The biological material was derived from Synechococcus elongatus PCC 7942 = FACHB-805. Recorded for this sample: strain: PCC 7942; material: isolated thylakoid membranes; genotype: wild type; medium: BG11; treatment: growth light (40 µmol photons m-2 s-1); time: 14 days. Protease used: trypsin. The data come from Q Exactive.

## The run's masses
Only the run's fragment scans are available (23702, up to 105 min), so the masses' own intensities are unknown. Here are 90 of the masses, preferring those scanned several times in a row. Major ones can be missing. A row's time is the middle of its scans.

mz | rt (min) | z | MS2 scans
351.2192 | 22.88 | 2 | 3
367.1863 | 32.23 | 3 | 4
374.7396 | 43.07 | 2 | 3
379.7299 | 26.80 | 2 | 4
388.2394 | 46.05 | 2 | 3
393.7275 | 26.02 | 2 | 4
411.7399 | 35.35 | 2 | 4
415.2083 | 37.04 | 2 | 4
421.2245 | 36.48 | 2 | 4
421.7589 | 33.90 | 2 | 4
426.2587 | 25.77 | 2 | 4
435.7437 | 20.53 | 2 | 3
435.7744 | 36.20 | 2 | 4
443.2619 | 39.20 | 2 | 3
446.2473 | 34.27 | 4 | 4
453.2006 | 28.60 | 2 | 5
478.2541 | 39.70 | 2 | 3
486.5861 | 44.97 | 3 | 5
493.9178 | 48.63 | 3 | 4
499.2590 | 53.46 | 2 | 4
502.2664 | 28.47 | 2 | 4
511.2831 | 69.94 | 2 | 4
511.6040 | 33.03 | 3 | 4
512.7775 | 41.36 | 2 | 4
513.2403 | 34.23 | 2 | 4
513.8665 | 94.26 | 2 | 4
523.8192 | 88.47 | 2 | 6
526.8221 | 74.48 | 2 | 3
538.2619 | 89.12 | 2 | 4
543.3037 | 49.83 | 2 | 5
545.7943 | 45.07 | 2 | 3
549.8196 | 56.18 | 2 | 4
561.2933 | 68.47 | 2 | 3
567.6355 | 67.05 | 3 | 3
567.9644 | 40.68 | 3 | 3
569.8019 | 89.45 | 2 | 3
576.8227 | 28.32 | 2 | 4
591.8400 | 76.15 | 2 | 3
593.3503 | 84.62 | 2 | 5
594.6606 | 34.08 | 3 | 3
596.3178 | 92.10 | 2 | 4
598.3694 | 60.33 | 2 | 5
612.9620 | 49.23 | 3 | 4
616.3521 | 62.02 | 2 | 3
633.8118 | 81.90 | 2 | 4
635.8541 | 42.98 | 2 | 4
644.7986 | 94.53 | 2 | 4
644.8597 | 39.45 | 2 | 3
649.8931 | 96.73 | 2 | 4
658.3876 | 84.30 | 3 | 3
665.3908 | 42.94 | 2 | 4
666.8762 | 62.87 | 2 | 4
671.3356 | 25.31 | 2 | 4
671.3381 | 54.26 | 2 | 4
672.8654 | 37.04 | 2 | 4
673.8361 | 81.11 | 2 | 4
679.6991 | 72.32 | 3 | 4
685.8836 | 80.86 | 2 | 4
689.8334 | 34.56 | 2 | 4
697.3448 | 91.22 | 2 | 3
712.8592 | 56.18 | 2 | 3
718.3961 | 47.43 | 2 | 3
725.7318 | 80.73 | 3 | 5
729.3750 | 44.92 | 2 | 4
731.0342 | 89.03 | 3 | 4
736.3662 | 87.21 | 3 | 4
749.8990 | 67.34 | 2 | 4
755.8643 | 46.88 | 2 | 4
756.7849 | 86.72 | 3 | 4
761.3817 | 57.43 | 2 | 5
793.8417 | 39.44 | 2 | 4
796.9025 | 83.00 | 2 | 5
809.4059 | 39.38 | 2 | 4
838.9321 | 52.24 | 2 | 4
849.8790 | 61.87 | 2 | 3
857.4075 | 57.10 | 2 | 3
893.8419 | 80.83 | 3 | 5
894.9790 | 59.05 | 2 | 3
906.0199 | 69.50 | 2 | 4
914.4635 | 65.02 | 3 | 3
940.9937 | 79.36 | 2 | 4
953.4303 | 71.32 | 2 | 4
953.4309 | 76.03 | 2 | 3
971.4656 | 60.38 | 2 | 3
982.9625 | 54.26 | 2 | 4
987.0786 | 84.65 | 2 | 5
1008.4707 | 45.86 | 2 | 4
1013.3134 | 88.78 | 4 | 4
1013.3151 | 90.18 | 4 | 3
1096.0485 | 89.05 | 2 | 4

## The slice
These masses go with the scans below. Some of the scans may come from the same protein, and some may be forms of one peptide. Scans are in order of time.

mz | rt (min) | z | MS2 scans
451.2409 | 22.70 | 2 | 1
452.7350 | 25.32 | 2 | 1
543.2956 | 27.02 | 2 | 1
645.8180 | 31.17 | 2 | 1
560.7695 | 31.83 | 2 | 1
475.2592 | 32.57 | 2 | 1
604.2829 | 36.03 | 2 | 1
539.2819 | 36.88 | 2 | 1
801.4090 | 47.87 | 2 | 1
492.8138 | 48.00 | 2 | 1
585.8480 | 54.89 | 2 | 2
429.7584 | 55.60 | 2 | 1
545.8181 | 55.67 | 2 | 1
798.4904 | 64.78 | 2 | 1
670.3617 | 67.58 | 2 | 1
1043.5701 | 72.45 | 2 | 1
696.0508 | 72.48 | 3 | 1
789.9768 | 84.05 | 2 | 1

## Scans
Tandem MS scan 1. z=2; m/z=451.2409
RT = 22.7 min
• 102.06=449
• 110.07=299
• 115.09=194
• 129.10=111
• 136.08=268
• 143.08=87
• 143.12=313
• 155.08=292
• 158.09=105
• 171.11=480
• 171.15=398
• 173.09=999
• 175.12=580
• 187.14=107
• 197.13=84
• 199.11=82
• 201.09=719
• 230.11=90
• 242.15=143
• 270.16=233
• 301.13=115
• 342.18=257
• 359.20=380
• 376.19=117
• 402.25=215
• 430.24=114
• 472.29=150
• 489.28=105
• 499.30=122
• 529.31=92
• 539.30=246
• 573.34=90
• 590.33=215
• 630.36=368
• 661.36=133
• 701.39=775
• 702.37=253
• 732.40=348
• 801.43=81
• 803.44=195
Fragment annotation: {"y1": 175.12, "y3": 359.20, "y4": 472.29, "y5": 573.34, "y6": 630.36, "y7": 701.39, "b2": 201.09, "y1-NH3": 158.09, "y3-NH3": 342.18, "a2": 173.09, "int AGT": 230.11, "imm(E)": 102.06}
Plausible peptides:
1) AEAGTLPSR (secure)
Source protein: SLH domain-containing protein (Synpcc7942_1417, Q31NC2)

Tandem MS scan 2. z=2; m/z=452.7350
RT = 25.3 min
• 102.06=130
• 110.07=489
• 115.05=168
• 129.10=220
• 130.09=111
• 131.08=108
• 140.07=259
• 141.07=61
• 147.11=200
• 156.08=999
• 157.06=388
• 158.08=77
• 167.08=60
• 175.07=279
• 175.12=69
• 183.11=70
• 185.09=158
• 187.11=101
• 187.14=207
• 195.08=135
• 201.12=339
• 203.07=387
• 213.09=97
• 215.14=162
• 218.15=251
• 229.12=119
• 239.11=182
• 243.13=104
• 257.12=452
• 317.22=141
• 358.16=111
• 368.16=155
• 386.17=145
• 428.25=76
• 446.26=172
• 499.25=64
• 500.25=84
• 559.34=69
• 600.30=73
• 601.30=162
Fragment annotation: {"y1": 147.11, "y2": 218.15, "y3": 317.22, "y4": 446.26, "y5": 559.34, "y1-H2O": 129.10, "y1-NH3": 130.09, "y2-NH3": 201.12, "y4-H2O": 428.25, "b2-H2O": 213.09, "a1": 102.06, "int DIE": 358.16}
Plausible peptides:
1) ETDIEVAK (secure)
Source protein: Type IV pilus assembly protein PilM (Synpcc7942_2453, Q31KD6)

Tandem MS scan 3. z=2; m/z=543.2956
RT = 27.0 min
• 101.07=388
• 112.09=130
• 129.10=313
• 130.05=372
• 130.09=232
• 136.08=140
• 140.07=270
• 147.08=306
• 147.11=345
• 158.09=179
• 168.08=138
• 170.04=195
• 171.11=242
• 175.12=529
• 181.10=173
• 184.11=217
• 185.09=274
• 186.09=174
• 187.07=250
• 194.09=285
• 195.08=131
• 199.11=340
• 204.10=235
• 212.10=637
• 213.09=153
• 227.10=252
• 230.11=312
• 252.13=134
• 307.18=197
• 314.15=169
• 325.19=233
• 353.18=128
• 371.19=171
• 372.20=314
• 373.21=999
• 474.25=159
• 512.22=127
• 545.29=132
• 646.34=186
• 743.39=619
Fragment annotation: {"y1": 147.11, "y3": 373.21, "y4": 474.25, "y5": 545.29, "y6": 646.34, "y7": 743.39, "y7 2+": 372.20, "b2": 230.11, "y1-H2O": 129.10, "y1-NH3": 130.09, "b2-H2O": 212.10, "b2-NH3": 213.09, "b3-H2O": 325.19, "a1": 101.07, "int PT-CO": 171.11, "int PT-H2O": 181.10, "int PT": 199.11, "int PE": 227.10, "int PTAT": 371.19}
Plausible peptides:
1) QTLPTATPEK (secure)
Source protein: SLH domain-containing protein (Synpcc7942_1417, Q31NC2)

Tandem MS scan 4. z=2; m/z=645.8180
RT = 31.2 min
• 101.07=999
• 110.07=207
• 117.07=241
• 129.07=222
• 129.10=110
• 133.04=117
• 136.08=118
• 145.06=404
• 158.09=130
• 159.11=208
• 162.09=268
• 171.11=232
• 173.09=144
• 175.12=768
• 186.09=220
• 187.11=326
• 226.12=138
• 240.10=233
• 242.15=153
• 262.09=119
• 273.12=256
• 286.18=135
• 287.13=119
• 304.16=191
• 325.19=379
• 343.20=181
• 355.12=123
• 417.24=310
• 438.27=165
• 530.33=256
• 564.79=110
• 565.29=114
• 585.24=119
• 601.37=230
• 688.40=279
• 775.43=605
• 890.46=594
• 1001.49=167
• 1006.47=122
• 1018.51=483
Fragment annotation: {"y1": 175.12, "y2": 304.16, "y3": 417.24, "y4": 530.33, "y5": 601.37, "y6": 688.40, "y7": 775.43, "y8": 890.46, "y9": 1018.51, "b2": 145.06, "b3": 273.12, "y1-NH3": 158.09, "y2-NH3": 287.13, "y9-NH3": 1001.49, "y10-H2O 2+": 564.79, "a2": 117.07, "int GQ": 186.09, "imm(Q)": 101.07, "y10-H2O 2+ isotope": 565.29}
Plausible peptides:
1) SGQQDSSALLER (secure)
Source protein: Transcriptional regulator, XRE family (Synpcc7942_0940, Q31PP9)

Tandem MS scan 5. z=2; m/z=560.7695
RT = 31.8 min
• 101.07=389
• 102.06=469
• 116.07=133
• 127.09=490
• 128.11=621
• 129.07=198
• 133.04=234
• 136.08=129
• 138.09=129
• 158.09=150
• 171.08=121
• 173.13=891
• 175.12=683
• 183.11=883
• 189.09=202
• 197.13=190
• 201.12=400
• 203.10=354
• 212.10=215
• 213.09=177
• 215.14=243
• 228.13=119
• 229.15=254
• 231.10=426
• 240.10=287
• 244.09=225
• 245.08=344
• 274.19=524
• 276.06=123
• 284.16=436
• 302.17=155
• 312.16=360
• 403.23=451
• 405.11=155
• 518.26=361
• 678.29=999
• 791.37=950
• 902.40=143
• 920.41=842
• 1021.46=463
Fragment annotation: {"y1": 175.12, "y2": 274.19, "y3": 403.23, "y4": 518.26, "y5": 678.29, "y6": 791.37, "y7": 920.41, "y8": 1021.46, "b2": 201.12, "y1-NH3": 158.09, "y7-H2O": 902.40, "b2-H2O": 183.11, "b3-H2O": 312.16, "a2": 173.13, "a3": 302.17, "int TE-CO": 203.10, "int TE-H2O": 213.09, "int TE": 231.10, "int DE": 245.08, "int C[Carbamidomethyl]D": 276.06, "int C[Carbamidomethyl]DE": 405.11, "imm(E)": 102.06, "imm(C(cam))": 133.04}
Plausible peptides:
1) VTELC[Carbamidomethyl]DEVR (secure)
Source protein: Type IV pilus assembly protein PilM (Synpcc7942_2453, Q31KD6)

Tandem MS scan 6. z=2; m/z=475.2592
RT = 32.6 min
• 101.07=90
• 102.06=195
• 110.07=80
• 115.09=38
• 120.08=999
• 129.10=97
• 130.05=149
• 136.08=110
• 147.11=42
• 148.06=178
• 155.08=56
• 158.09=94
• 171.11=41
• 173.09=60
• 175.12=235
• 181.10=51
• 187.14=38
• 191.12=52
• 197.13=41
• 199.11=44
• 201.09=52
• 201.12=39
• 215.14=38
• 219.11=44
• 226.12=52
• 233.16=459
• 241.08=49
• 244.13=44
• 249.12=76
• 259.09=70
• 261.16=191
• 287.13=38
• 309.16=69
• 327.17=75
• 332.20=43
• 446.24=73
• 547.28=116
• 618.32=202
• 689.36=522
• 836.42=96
Fragment annotation: {"y1": 175.12, "y4": 446.24, "y5": 547.28, "y6": 618.32, "y7": 689.36, "y8": 836.42, "b2": 261.16, "b3": 332.20, "y1-NH3": 158.09, "y2-NH3": 287.13, "a2": 233.16, "int AT-H2O": 155.08, "int AT": 173.09, "int FA-CO": 191.12, "int AE": 201.09, "int FA": 219.11, "int AAT-H2O": 226.12, "int AAT": 244.13, "imm(E)": 102.06, "imm(F)": 120.08}
Plausible peptides:
1) LFAATAAER (secure)
Source protein: Transcriptional regulator, XRE family (Synpcc7942_0940, Q31PP9)

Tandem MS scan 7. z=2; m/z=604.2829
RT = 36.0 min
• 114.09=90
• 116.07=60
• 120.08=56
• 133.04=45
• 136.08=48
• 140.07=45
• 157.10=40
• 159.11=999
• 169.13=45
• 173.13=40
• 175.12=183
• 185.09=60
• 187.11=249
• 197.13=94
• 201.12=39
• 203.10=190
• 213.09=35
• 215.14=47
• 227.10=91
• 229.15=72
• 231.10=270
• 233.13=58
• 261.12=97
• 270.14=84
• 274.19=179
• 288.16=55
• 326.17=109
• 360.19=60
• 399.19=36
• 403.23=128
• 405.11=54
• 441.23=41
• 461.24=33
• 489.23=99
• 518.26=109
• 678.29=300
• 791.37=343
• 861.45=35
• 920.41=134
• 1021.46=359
Compared with scan 5, the neutral mass is about 87.03 Da heavier. Shared peaks include that scan's y1, y2, y3, y4, y5, y6, y7 and y8. Shifted by that mass: scan 5's b2 to 288.16 (b3 here).
Fragment annotation: {"y1": 175.12, "y2": 274.19, "y3": 403.23, "y4": 518.26, "y5": 678.29, "y6": 791.37, "y7": 920.41, "y8": 1021.46, "b2": 187.11, "b3": 288.16, "b3-H2O": 270.14, "b4-H2O": 399.19, "a2": 159.11, "int VT-CO": 173.13, "int VT": 201.12, "int TE-CO": 203.10, "int TE-H2O": 213.09, "int TE": 231.10, "int C[Carbamidomethyl]DE": 405.11, "imm(C(cam))": 133.04}
Plausible peptides:
1) SVTELC[Carbamidomethyl]DEVR (secure)
Source protein: Type IV pilus assembly protein PilM (Synpcc7942_2453, Q31KD6)

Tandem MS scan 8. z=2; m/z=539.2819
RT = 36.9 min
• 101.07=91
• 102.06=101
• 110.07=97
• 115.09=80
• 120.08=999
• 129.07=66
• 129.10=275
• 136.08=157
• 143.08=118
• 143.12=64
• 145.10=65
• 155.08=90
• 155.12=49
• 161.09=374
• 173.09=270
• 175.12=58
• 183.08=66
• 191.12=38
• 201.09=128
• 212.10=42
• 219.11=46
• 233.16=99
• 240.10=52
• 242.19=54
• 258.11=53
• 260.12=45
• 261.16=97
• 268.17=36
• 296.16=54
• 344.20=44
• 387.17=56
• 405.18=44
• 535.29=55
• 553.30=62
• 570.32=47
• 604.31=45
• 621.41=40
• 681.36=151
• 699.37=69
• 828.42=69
Fragment annotation: {"y2": 161.09, "b2": 201.09, "b6": 699.37, "y2-H2O": 143.08, "b2-H2O": 183.08, "b3-H2O": 296.16, "b5-H2O": 553.30, "b6-H2O": 681.36, "b7-H2O": 828.42, "a1": 102.06, "a2": 173.09, "int FA-CO": 191.12, "int FA": 219.11, "int EQ-H2O": 240.10, "int LK": 242.19, "int EQ": 258.11, "int EQF-H2O": 387.17, "int EQF": 405.18, "imm(Q)": 101.07, "imm(F)": 120.08}
Plausible peptides:
1) EALKEQFAAA (favoured)
Source protein: Small ribosomal subunit protein uS14 (rpsN, P52858), if the peptide is right

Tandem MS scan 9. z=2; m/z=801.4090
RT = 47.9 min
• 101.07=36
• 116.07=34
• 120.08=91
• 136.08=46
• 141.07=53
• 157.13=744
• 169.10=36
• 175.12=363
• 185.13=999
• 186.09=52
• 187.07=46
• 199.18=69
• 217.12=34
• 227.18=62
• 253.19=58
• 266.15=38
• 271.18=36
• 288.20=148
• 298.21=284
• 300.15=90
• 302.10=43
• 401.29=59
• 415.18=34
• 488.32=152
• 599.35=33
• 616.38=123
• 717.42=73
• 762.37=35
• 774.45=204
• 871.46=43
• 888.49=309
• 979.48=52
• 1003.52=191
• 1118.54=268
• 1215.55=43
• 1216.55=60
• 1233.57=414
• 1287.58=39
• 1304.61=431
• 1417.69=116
Fragment annotation: {"y1": 175.12, "y2": 288.20, "y3": 401.29, "y4": 488.32, "y5": 616.38, "y6": 717.42, "y7": 774.45, "y8": 888.49, "y9": 1003.52, "y10": 1118.54, "y11": 1233.57, "y12": 1304.61, "y13": 1417.69, "b2": 185.13, "b3": 298.21, "y2-NH3": 271.18, "y5-NH3": 599.35, "y8-NH3": 871.46, "y11-H2O": 1215.55, "y11-NH3": 1216.55, "y12-NH3": 1287.58, "a2": 157.13, "int AD": 187.07, "int LL-CO": 199.18, "int LL": 227.18, "int LAD": 300.15, "int ADD": 302.10, "int LADD": 415.18, "imm(Q)": 101.07}
Plausible peptides:
1) ALLADDDNGTQSIIR (secure)
Source protein: SLH domain-containing protein (Synpcc7942_1417, Q31NC2)

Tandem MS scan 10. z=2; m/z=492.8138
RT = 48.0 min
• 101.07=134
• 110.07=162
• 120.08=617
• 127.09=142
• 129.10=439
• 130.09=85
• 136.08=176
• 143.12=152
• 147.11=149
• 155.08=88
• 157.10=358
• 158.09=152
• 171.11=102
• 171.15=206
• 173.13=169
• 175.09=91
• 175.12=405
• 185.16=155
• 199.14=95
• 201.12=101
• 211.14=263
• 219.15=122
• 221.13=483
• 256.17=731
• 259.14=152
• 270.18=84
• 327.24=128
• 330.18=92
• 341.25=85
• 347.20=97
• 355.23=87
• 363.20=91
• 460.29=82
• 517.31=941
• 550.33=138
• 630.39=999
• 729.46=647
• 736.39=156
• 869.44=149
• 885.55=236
Fragment annotation: {"y1": 175.12, "y3": 347.20, "y4": 460.29, "y5": 517.31, "y6": 630.39, "y7": 729.46, "y9": 885.55, "b2": 157.10, "b3": 256.17, "b4": 355.23, "y1-NH3": 158.09, "y2-NH3": 259.14, "y3-NH3": 330.18, "a2": 129.10, "a4": 327.24, "int LG-CO": 143.12, "int LG": 171.11, "int VV-CO": 171.15, "int VV": 199.14, "int VLG": 270.18}
Plausible peptides:
1) VGVVLGLATR (secure)
Source protein: Type IV pilus assembly protein PilM (Synpcc7942_2453, Q31KD6)

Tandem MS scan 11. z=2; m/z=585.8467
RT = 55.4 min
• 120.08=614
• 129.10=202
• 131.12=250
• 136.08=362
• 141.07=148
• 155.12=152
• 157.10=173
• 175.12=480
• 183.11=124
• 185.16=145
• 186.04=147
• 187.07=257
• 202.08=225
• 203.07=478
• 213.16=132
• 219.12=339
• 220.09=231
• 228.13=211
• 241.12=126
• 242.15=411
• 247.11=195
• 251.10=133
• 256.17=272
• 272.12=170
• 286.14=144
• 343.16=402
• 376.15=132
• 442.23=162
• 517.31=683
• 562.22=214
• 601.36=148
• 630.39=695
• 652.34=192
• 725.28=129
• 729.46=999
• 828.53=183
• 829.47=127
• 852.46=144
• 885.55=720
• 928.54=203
Against scan 10, the neutral mass is about 186.07 Da heavier. Shared peaks include scan 10's y1, y5, y6, y7 and y9. Shifted by that mass: scan 10's b2 to 343.16 (b4 here), b3 to 442.23 (b5 here).
Fragment annotation: {"y1": 175.12, "y5": 517.31, "y6": 630.39, "y7": 729.46, "y8": 828.53, "y9": 885.55, "b2": 187.07, "b3": 286.14, "b4": 343.16, "b5": 442.23, "int VG-CO": 129.10, "int VG": 157.10, "int VL-CO": 185.16, "int VL": 213.16, "int GLA": 242.15, "int VGV": 256.17, "int DVG": 272.12}
Plausible peptides:
1) ADVGVVLGLATR (secure)
Source protein: Type IV pilus assembly protein PilM (Synpcc7942_2453, Q31KD6)

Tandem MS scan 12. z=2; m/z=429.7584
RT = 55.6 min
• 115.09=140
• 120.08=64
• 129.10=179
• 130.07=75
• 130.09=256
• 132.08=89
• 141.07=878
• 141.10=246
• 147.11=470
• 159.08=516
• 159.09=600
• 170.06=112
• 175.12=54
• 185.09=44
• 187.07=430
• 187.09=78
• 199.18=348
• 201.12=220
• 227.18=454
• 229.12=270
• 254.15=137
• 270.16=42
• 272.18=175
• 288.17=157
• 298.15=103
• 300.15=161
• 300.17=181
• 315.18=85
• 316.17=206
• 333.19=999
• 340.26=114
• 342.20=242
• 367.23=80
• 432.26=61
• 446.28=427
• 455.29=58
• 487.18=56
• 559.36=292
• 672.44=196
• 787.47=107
Fragment annotation: {"y1": 147.11, "y2": 333.19, "y3": 446.28, "y4": 559.36, "y5": 672.44, "y6": 787.47, "b2": 187.07, "b3": 300.15, "y1-H2O": 129.10, "y1-NH3": 130.09, "y2-H2O": 315.18, "y2-NH3": 316.17, "a2": 159.08, "int LL-CO": 199.18, "int DL-CO": 201.12, "int LL": 227.18, "int DL": 229.12, "int LW-CO": 272.18, "int LW": 300.17, "int LLL": 340.26, "int DLL": 342.20, "int DLLL": 455.29, "imm(W)": 159.09}
Plausible peptides:
1) ADLLLWK (secure)
Source protein: SLH domain-containing protein (Synpcc7942_1417, Q31NC2)

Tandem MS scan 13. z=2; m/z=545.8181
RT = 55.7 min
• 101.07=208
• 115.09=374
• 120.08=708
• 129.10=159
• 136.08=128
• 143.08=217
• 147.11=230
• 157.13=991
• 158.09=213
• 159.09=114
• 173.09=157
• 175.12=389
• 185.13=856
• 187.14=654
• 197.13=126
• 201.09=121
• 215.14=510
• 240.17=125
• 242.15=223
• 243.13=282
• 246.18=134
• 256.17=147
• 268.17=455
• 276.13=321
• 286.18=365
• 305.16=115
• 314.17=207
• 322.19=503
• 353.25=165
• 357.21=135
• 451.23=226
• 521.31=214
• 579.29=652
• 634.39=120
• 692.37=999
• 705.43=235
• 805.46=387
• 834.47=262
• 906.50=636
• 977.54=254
Fragment annotation: {"y1": 175.12, "y2": 322.19, "y3": 451.23, "y4": 579.29, "y5": 692.37, "y6": 805.46, "y7": 906.50, "y8": 977.54, "b2": 185.13, "b3": 286.18, "y1-NH3": 158.09, "y2-NH3": 305.16, "b3-H2O": 268.17, "a2": 157.13, "int AT": 173.09, "int TL-CO": 187.14, "int TL-H2O": 197.13, "int TL": 215.14, "int LQ": 242.15, "imm(Q)": 101.07, "imm(F)": 120.08}
Plausible peptides:
1) LATLLQEFR (secure)
Source protein: Transcriptional regulator, XRE family (Synpcc7942_0940, Q31PP9)

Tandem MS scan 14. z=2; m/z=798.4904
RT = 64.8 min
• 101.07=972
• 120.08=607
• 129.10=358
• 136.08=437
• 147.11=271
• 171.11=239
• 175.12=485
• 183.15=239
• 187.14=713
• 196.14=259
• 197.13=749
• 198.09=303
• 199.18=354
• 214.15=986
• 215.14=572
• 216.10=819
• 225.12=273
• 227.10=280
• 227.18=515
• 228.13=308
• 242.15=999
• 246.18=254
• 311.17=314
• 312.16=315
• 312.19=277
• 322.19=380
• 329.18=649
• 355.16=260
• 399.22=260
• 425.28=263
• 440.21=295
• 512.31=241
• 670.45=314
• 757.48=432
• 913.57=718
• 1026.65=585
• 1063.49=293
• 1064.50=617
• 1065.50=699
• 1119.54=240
Fragment annotation: {"y1": 147.11, "y2": 246.18, "y6": 670.45, "y7": 757.48, "y9": 913.57, "y10": 1026.65, "b2": 242.15, "b3": 329.18, "y1-H2O": 129.10, "b2-NH3": 225.12, "b3-H2O": 311.17, "b3-NH3": 312.16, "b4-NH3": 440.21, "a1": 101.07, "a2": 214.15, "int LG": 171.11, "int TL-CO": 187.14, "int TL-H2O": 197.13, "int SQ-H2O": 198.09, "int LL-CO": 199.18, "int TL": 215.14, "int SQ": 216.10, "int LL": 227.18, "int PTL": 312.19, "int SPTL": 399.22, "int PTLI": 425.28}
Plausible peptides:
1) QLSQLLGVSPTLIVK (secure)
Source protein: Transcriptional regulator, XRE family (Synpcc7942_0940, Q31PP9)

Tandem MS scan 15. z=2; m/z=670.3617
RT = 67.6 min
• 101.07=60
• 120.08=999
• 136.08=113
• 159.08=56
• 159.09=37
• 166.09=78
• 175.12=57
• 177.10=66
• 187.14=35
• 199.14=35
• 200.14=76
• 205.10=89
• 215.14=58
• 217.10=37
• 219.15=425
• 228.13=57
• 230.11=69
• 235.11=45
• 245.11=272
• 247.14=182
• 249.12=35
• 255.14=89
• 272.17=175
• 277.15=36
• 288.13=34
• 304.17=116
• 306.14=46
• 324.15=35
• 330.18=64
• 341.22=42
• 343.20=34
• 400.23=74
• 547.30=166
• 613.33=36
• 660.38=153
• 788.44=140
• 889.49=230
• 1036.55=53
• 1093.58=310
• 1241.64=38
Fragment annotation: {"y1": 175.12, "y2": 272.17, "y3": 400.23, "y4": 547.30, "y5": 660.38, "y6": 788.44, "y7": 889.49, "y8": 1036.55, "y9": 1093.58, "b2": 247.14, "b3": 304.17, "y2-NH3": 255.14, "a2": 219.15, "int FG-CO": 177.10, "int FG": 205.10, "int TQ": 230.11, "int FT": 249.12, "int GFT-H2O": 288.13, "int GFT": 306.14, "int TQL": 343.20, "imm(Q)": 101.07, "imm(F)": 120.08}
Plausible peptides:
1) VFGFTQLFQPR (secure)
Source protein: SLH domain-containing protein (Synpcc7942_1417, Q31NC2)

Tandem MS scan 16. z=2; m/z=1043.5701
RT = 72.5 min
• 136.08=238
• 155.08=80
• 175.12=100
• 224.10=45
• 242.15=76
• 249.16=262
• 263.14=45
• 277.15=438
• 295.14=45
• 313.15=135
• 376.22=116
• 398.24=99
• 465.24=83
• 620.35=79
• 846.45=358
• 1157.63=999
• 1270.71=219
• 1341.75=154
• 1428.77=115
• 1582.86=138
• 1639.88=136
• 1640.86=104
Fragment annotation: {"y1": 175.12, "y5": 620.35, "y7": 846.45, "y10": 1157.63, "y11": 1270.71, "y12": 1341.75, "y13": 1428.77, "y15": 1582.86, "y16": 1639.88, "b2": 277.15, "b3": 376.22, "a2": 249.16, "int GP": 155.08, "int YV": 263.14, "int PGSA": 313.15, "imm(Y)": 136.08}
Plausible peptides:
1) LYVAGPGSALPTLPEFLGQR (secure)
Source protein: Type IV pilus assembly protein PilM (Synpcc7942_2453, Q31KD6)

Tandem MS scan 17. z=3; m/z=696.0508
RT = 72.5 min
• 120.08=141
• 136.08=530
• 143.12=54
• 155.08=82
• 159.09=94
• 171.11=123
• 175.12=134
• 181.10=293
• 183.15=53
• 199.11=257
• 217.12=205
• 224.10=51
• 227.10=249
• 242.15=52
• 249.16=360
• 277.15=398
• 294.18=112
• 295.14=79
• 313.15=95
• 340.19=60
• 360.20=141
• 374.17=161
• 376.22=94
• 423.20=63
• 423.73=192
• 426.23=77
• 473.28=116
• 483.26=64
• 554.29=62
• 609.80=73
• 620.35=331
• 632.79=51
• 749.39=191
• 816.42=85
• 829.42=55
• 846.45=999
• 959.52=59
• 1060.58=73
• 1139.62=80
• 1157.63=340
Same neutral mass as scan 16, at another charge and at about the same time. Recurring here: scan 16's b2, b3, y1, y5, y7 and y10.
Fragment annotation: {"y1": 175.12, "y3": 360.20, "y4": 473.28, "y5": 620.35, "y6": 749.39, "y7": 846.45, "y7 2+": 423.73, "y8": 959.52, "y9": 1060.58, "y10": 1157.63, "b2": 277.15, "b3": 376.22, "b9": 816.42, "y7-NH3": 829.42, "y10-H2O": 1139.62, "a2": 249.16, "int VA-CO": 143.12, "int GP": 155.08, "int VA": 171.11, "int PT-H2O": 181.10, "int PT": 199.11, "int PE": 227.10, "int PGSA": 313.15, "int LPE": 340.19, "int PEF": 374.17, "int PGSAL": 426.23, "imm(F)": 120.08, "imm(Y)": 136.08}
Plausible peptides:
1) LYVAGPGSALPTLPEFLGQR (secure)
Source protein: Type IV pilus assembly protein PilM (Synpcc7942_2453, Q31KD6)

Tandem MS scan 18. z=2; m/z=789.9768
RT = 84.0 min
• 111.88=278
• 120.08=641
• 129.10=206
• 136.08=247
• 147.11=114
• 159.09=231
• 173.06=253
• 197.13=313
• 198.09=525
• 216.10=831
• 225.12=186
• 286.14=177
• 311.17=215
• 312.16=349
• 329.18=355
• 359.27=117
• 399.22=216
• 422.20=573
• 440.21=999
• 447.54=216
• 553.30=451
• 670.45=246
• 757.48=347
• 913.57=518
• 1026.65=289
Compared with scan 14, the neutral mass is about 17.03 Da lighter. Shared peaks include scan 14's y1, y6, y7, y9 and y10. Shifted by that mass: that scan's b2 to 225.12, b3 to 312.16.
Fragment annotation: {"y1": 147.11, "y3": 359.27, "y6": 670.45, "y7": 757.48, "y9": 913.57, "y10": 1026.65, "b2": 225.12, "b3": 312.16, "b4": 440.21, "b5": 553.30, "y1-H2O": 129.10, "b4-H2O": 422.20, "a2": 197.13, "int SQ-H2O": 198.09, "int SQ": 216.10, "int SPT": 286.14, "int LSQ-H2O": 311.17, "int LSQ": 329.18, "int SPTL": 399.22}
Plausible peptides:
1) [Gln->pyro-Glu]-QLSQLLGVSPTLIVK (secure)
Source protein: Transcriptional regulator, XRE family (Synpcc7942_0940, Q31PP9)

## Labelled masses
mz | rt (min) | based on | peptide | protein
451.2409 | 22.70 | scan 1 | AEAGTLPSR | SLH domain-containing protein (Q31NC2)
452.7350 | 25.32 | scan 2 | ETDIEVAK | Type IV pilus assembly protein PilM (Q31KD6)
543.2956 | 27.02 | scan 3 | QTLPTATPEK | SLH domain-containing protein (Q31NC2)
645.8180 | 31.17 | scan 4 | SGQQDSSALLER | Transcriptional regulator, XRE family (Q31PP9)
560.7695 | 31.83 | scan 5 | VTELC[Carbamidomethyl]DEVR | Type IV pilus assembly protein PilM (Q31KD6)
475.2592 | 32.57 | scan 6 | LFAATAAER | Transcriptional regulator, XRE family (Q31PP9)
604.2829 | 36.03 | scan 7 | SVTELC[Carbamidomethyl]DEVR | Type IV pilus assembly protein PilM (Q31KD6)
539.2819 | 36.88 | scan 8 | EALKEQFAAA (uncertain) | rpsN, if the peptide is right
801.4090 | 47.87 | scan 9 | ALLADDDNGTQSIIR | SLH domain-containing protein (Q31NC2)
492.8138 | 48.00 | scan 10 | VGVVLGLATR | Type IV pilus assembly protein PilM (Q31KD6)
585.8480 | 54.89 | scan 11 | ADVGVVLGLATR | Type IV pilus assembly protein PilM (Q31KD6)
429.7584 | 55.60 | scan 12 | ADLLLWK | SLH domain-containing protein (Q31NC2)
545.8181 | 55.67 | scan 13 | LATLLQEFR | Transcriptional regulator, XRE family (Q31PP9)
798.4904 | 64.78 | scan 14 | QLSQLLGVSPTLIVK | Transcriptional regulator, XRE family (Q31PP9)
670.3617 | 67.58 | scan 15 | VFGFTQLFQPR | SLH domain-containing protein (Q31NC2)
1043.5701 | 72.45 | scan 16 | LYVAGPGSALPTLPEFLGQR | Type IV pilus assembly protein PilM (Q31KD6)
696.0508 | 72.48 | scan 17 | LYVAGPGSALPTLPEFLGQR | Type IV pilus assembly protein PilM (Q31KD6)
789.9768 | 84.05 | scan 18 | [Gln->pyro-Glu]-QLSQLLGVSPTLIVK | Transcriptional regulator, XRE family (Q31PP9)

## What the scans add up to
- Scans 1, 3, 9, 12 and 15: 5 peptides of SLH domain-containing protein (Synpcc7942_1417, Q31NC2). These scans cover residues 167-175, 194-200, 207-216, 236-250 and 252-262 of its 327 residues.
- Scans 2, 5, 7, 10, 11, 16 and 17: 6 peptides of Type IV pilus assembly protein PilM (Synpcc7942_2453, Q31KD6). These scans cover residues 272-281, 291-318 and 346-357 of its 359 residues.
- Scans 4, 6, 13, 14 and 18: 4 peptides of Transcriptional regulator, XRE family (Synpcc7942_0940, Q31PP9). These scans cover residues 4-12, 16-24, 46-60 and 95-106 of its 116 residues.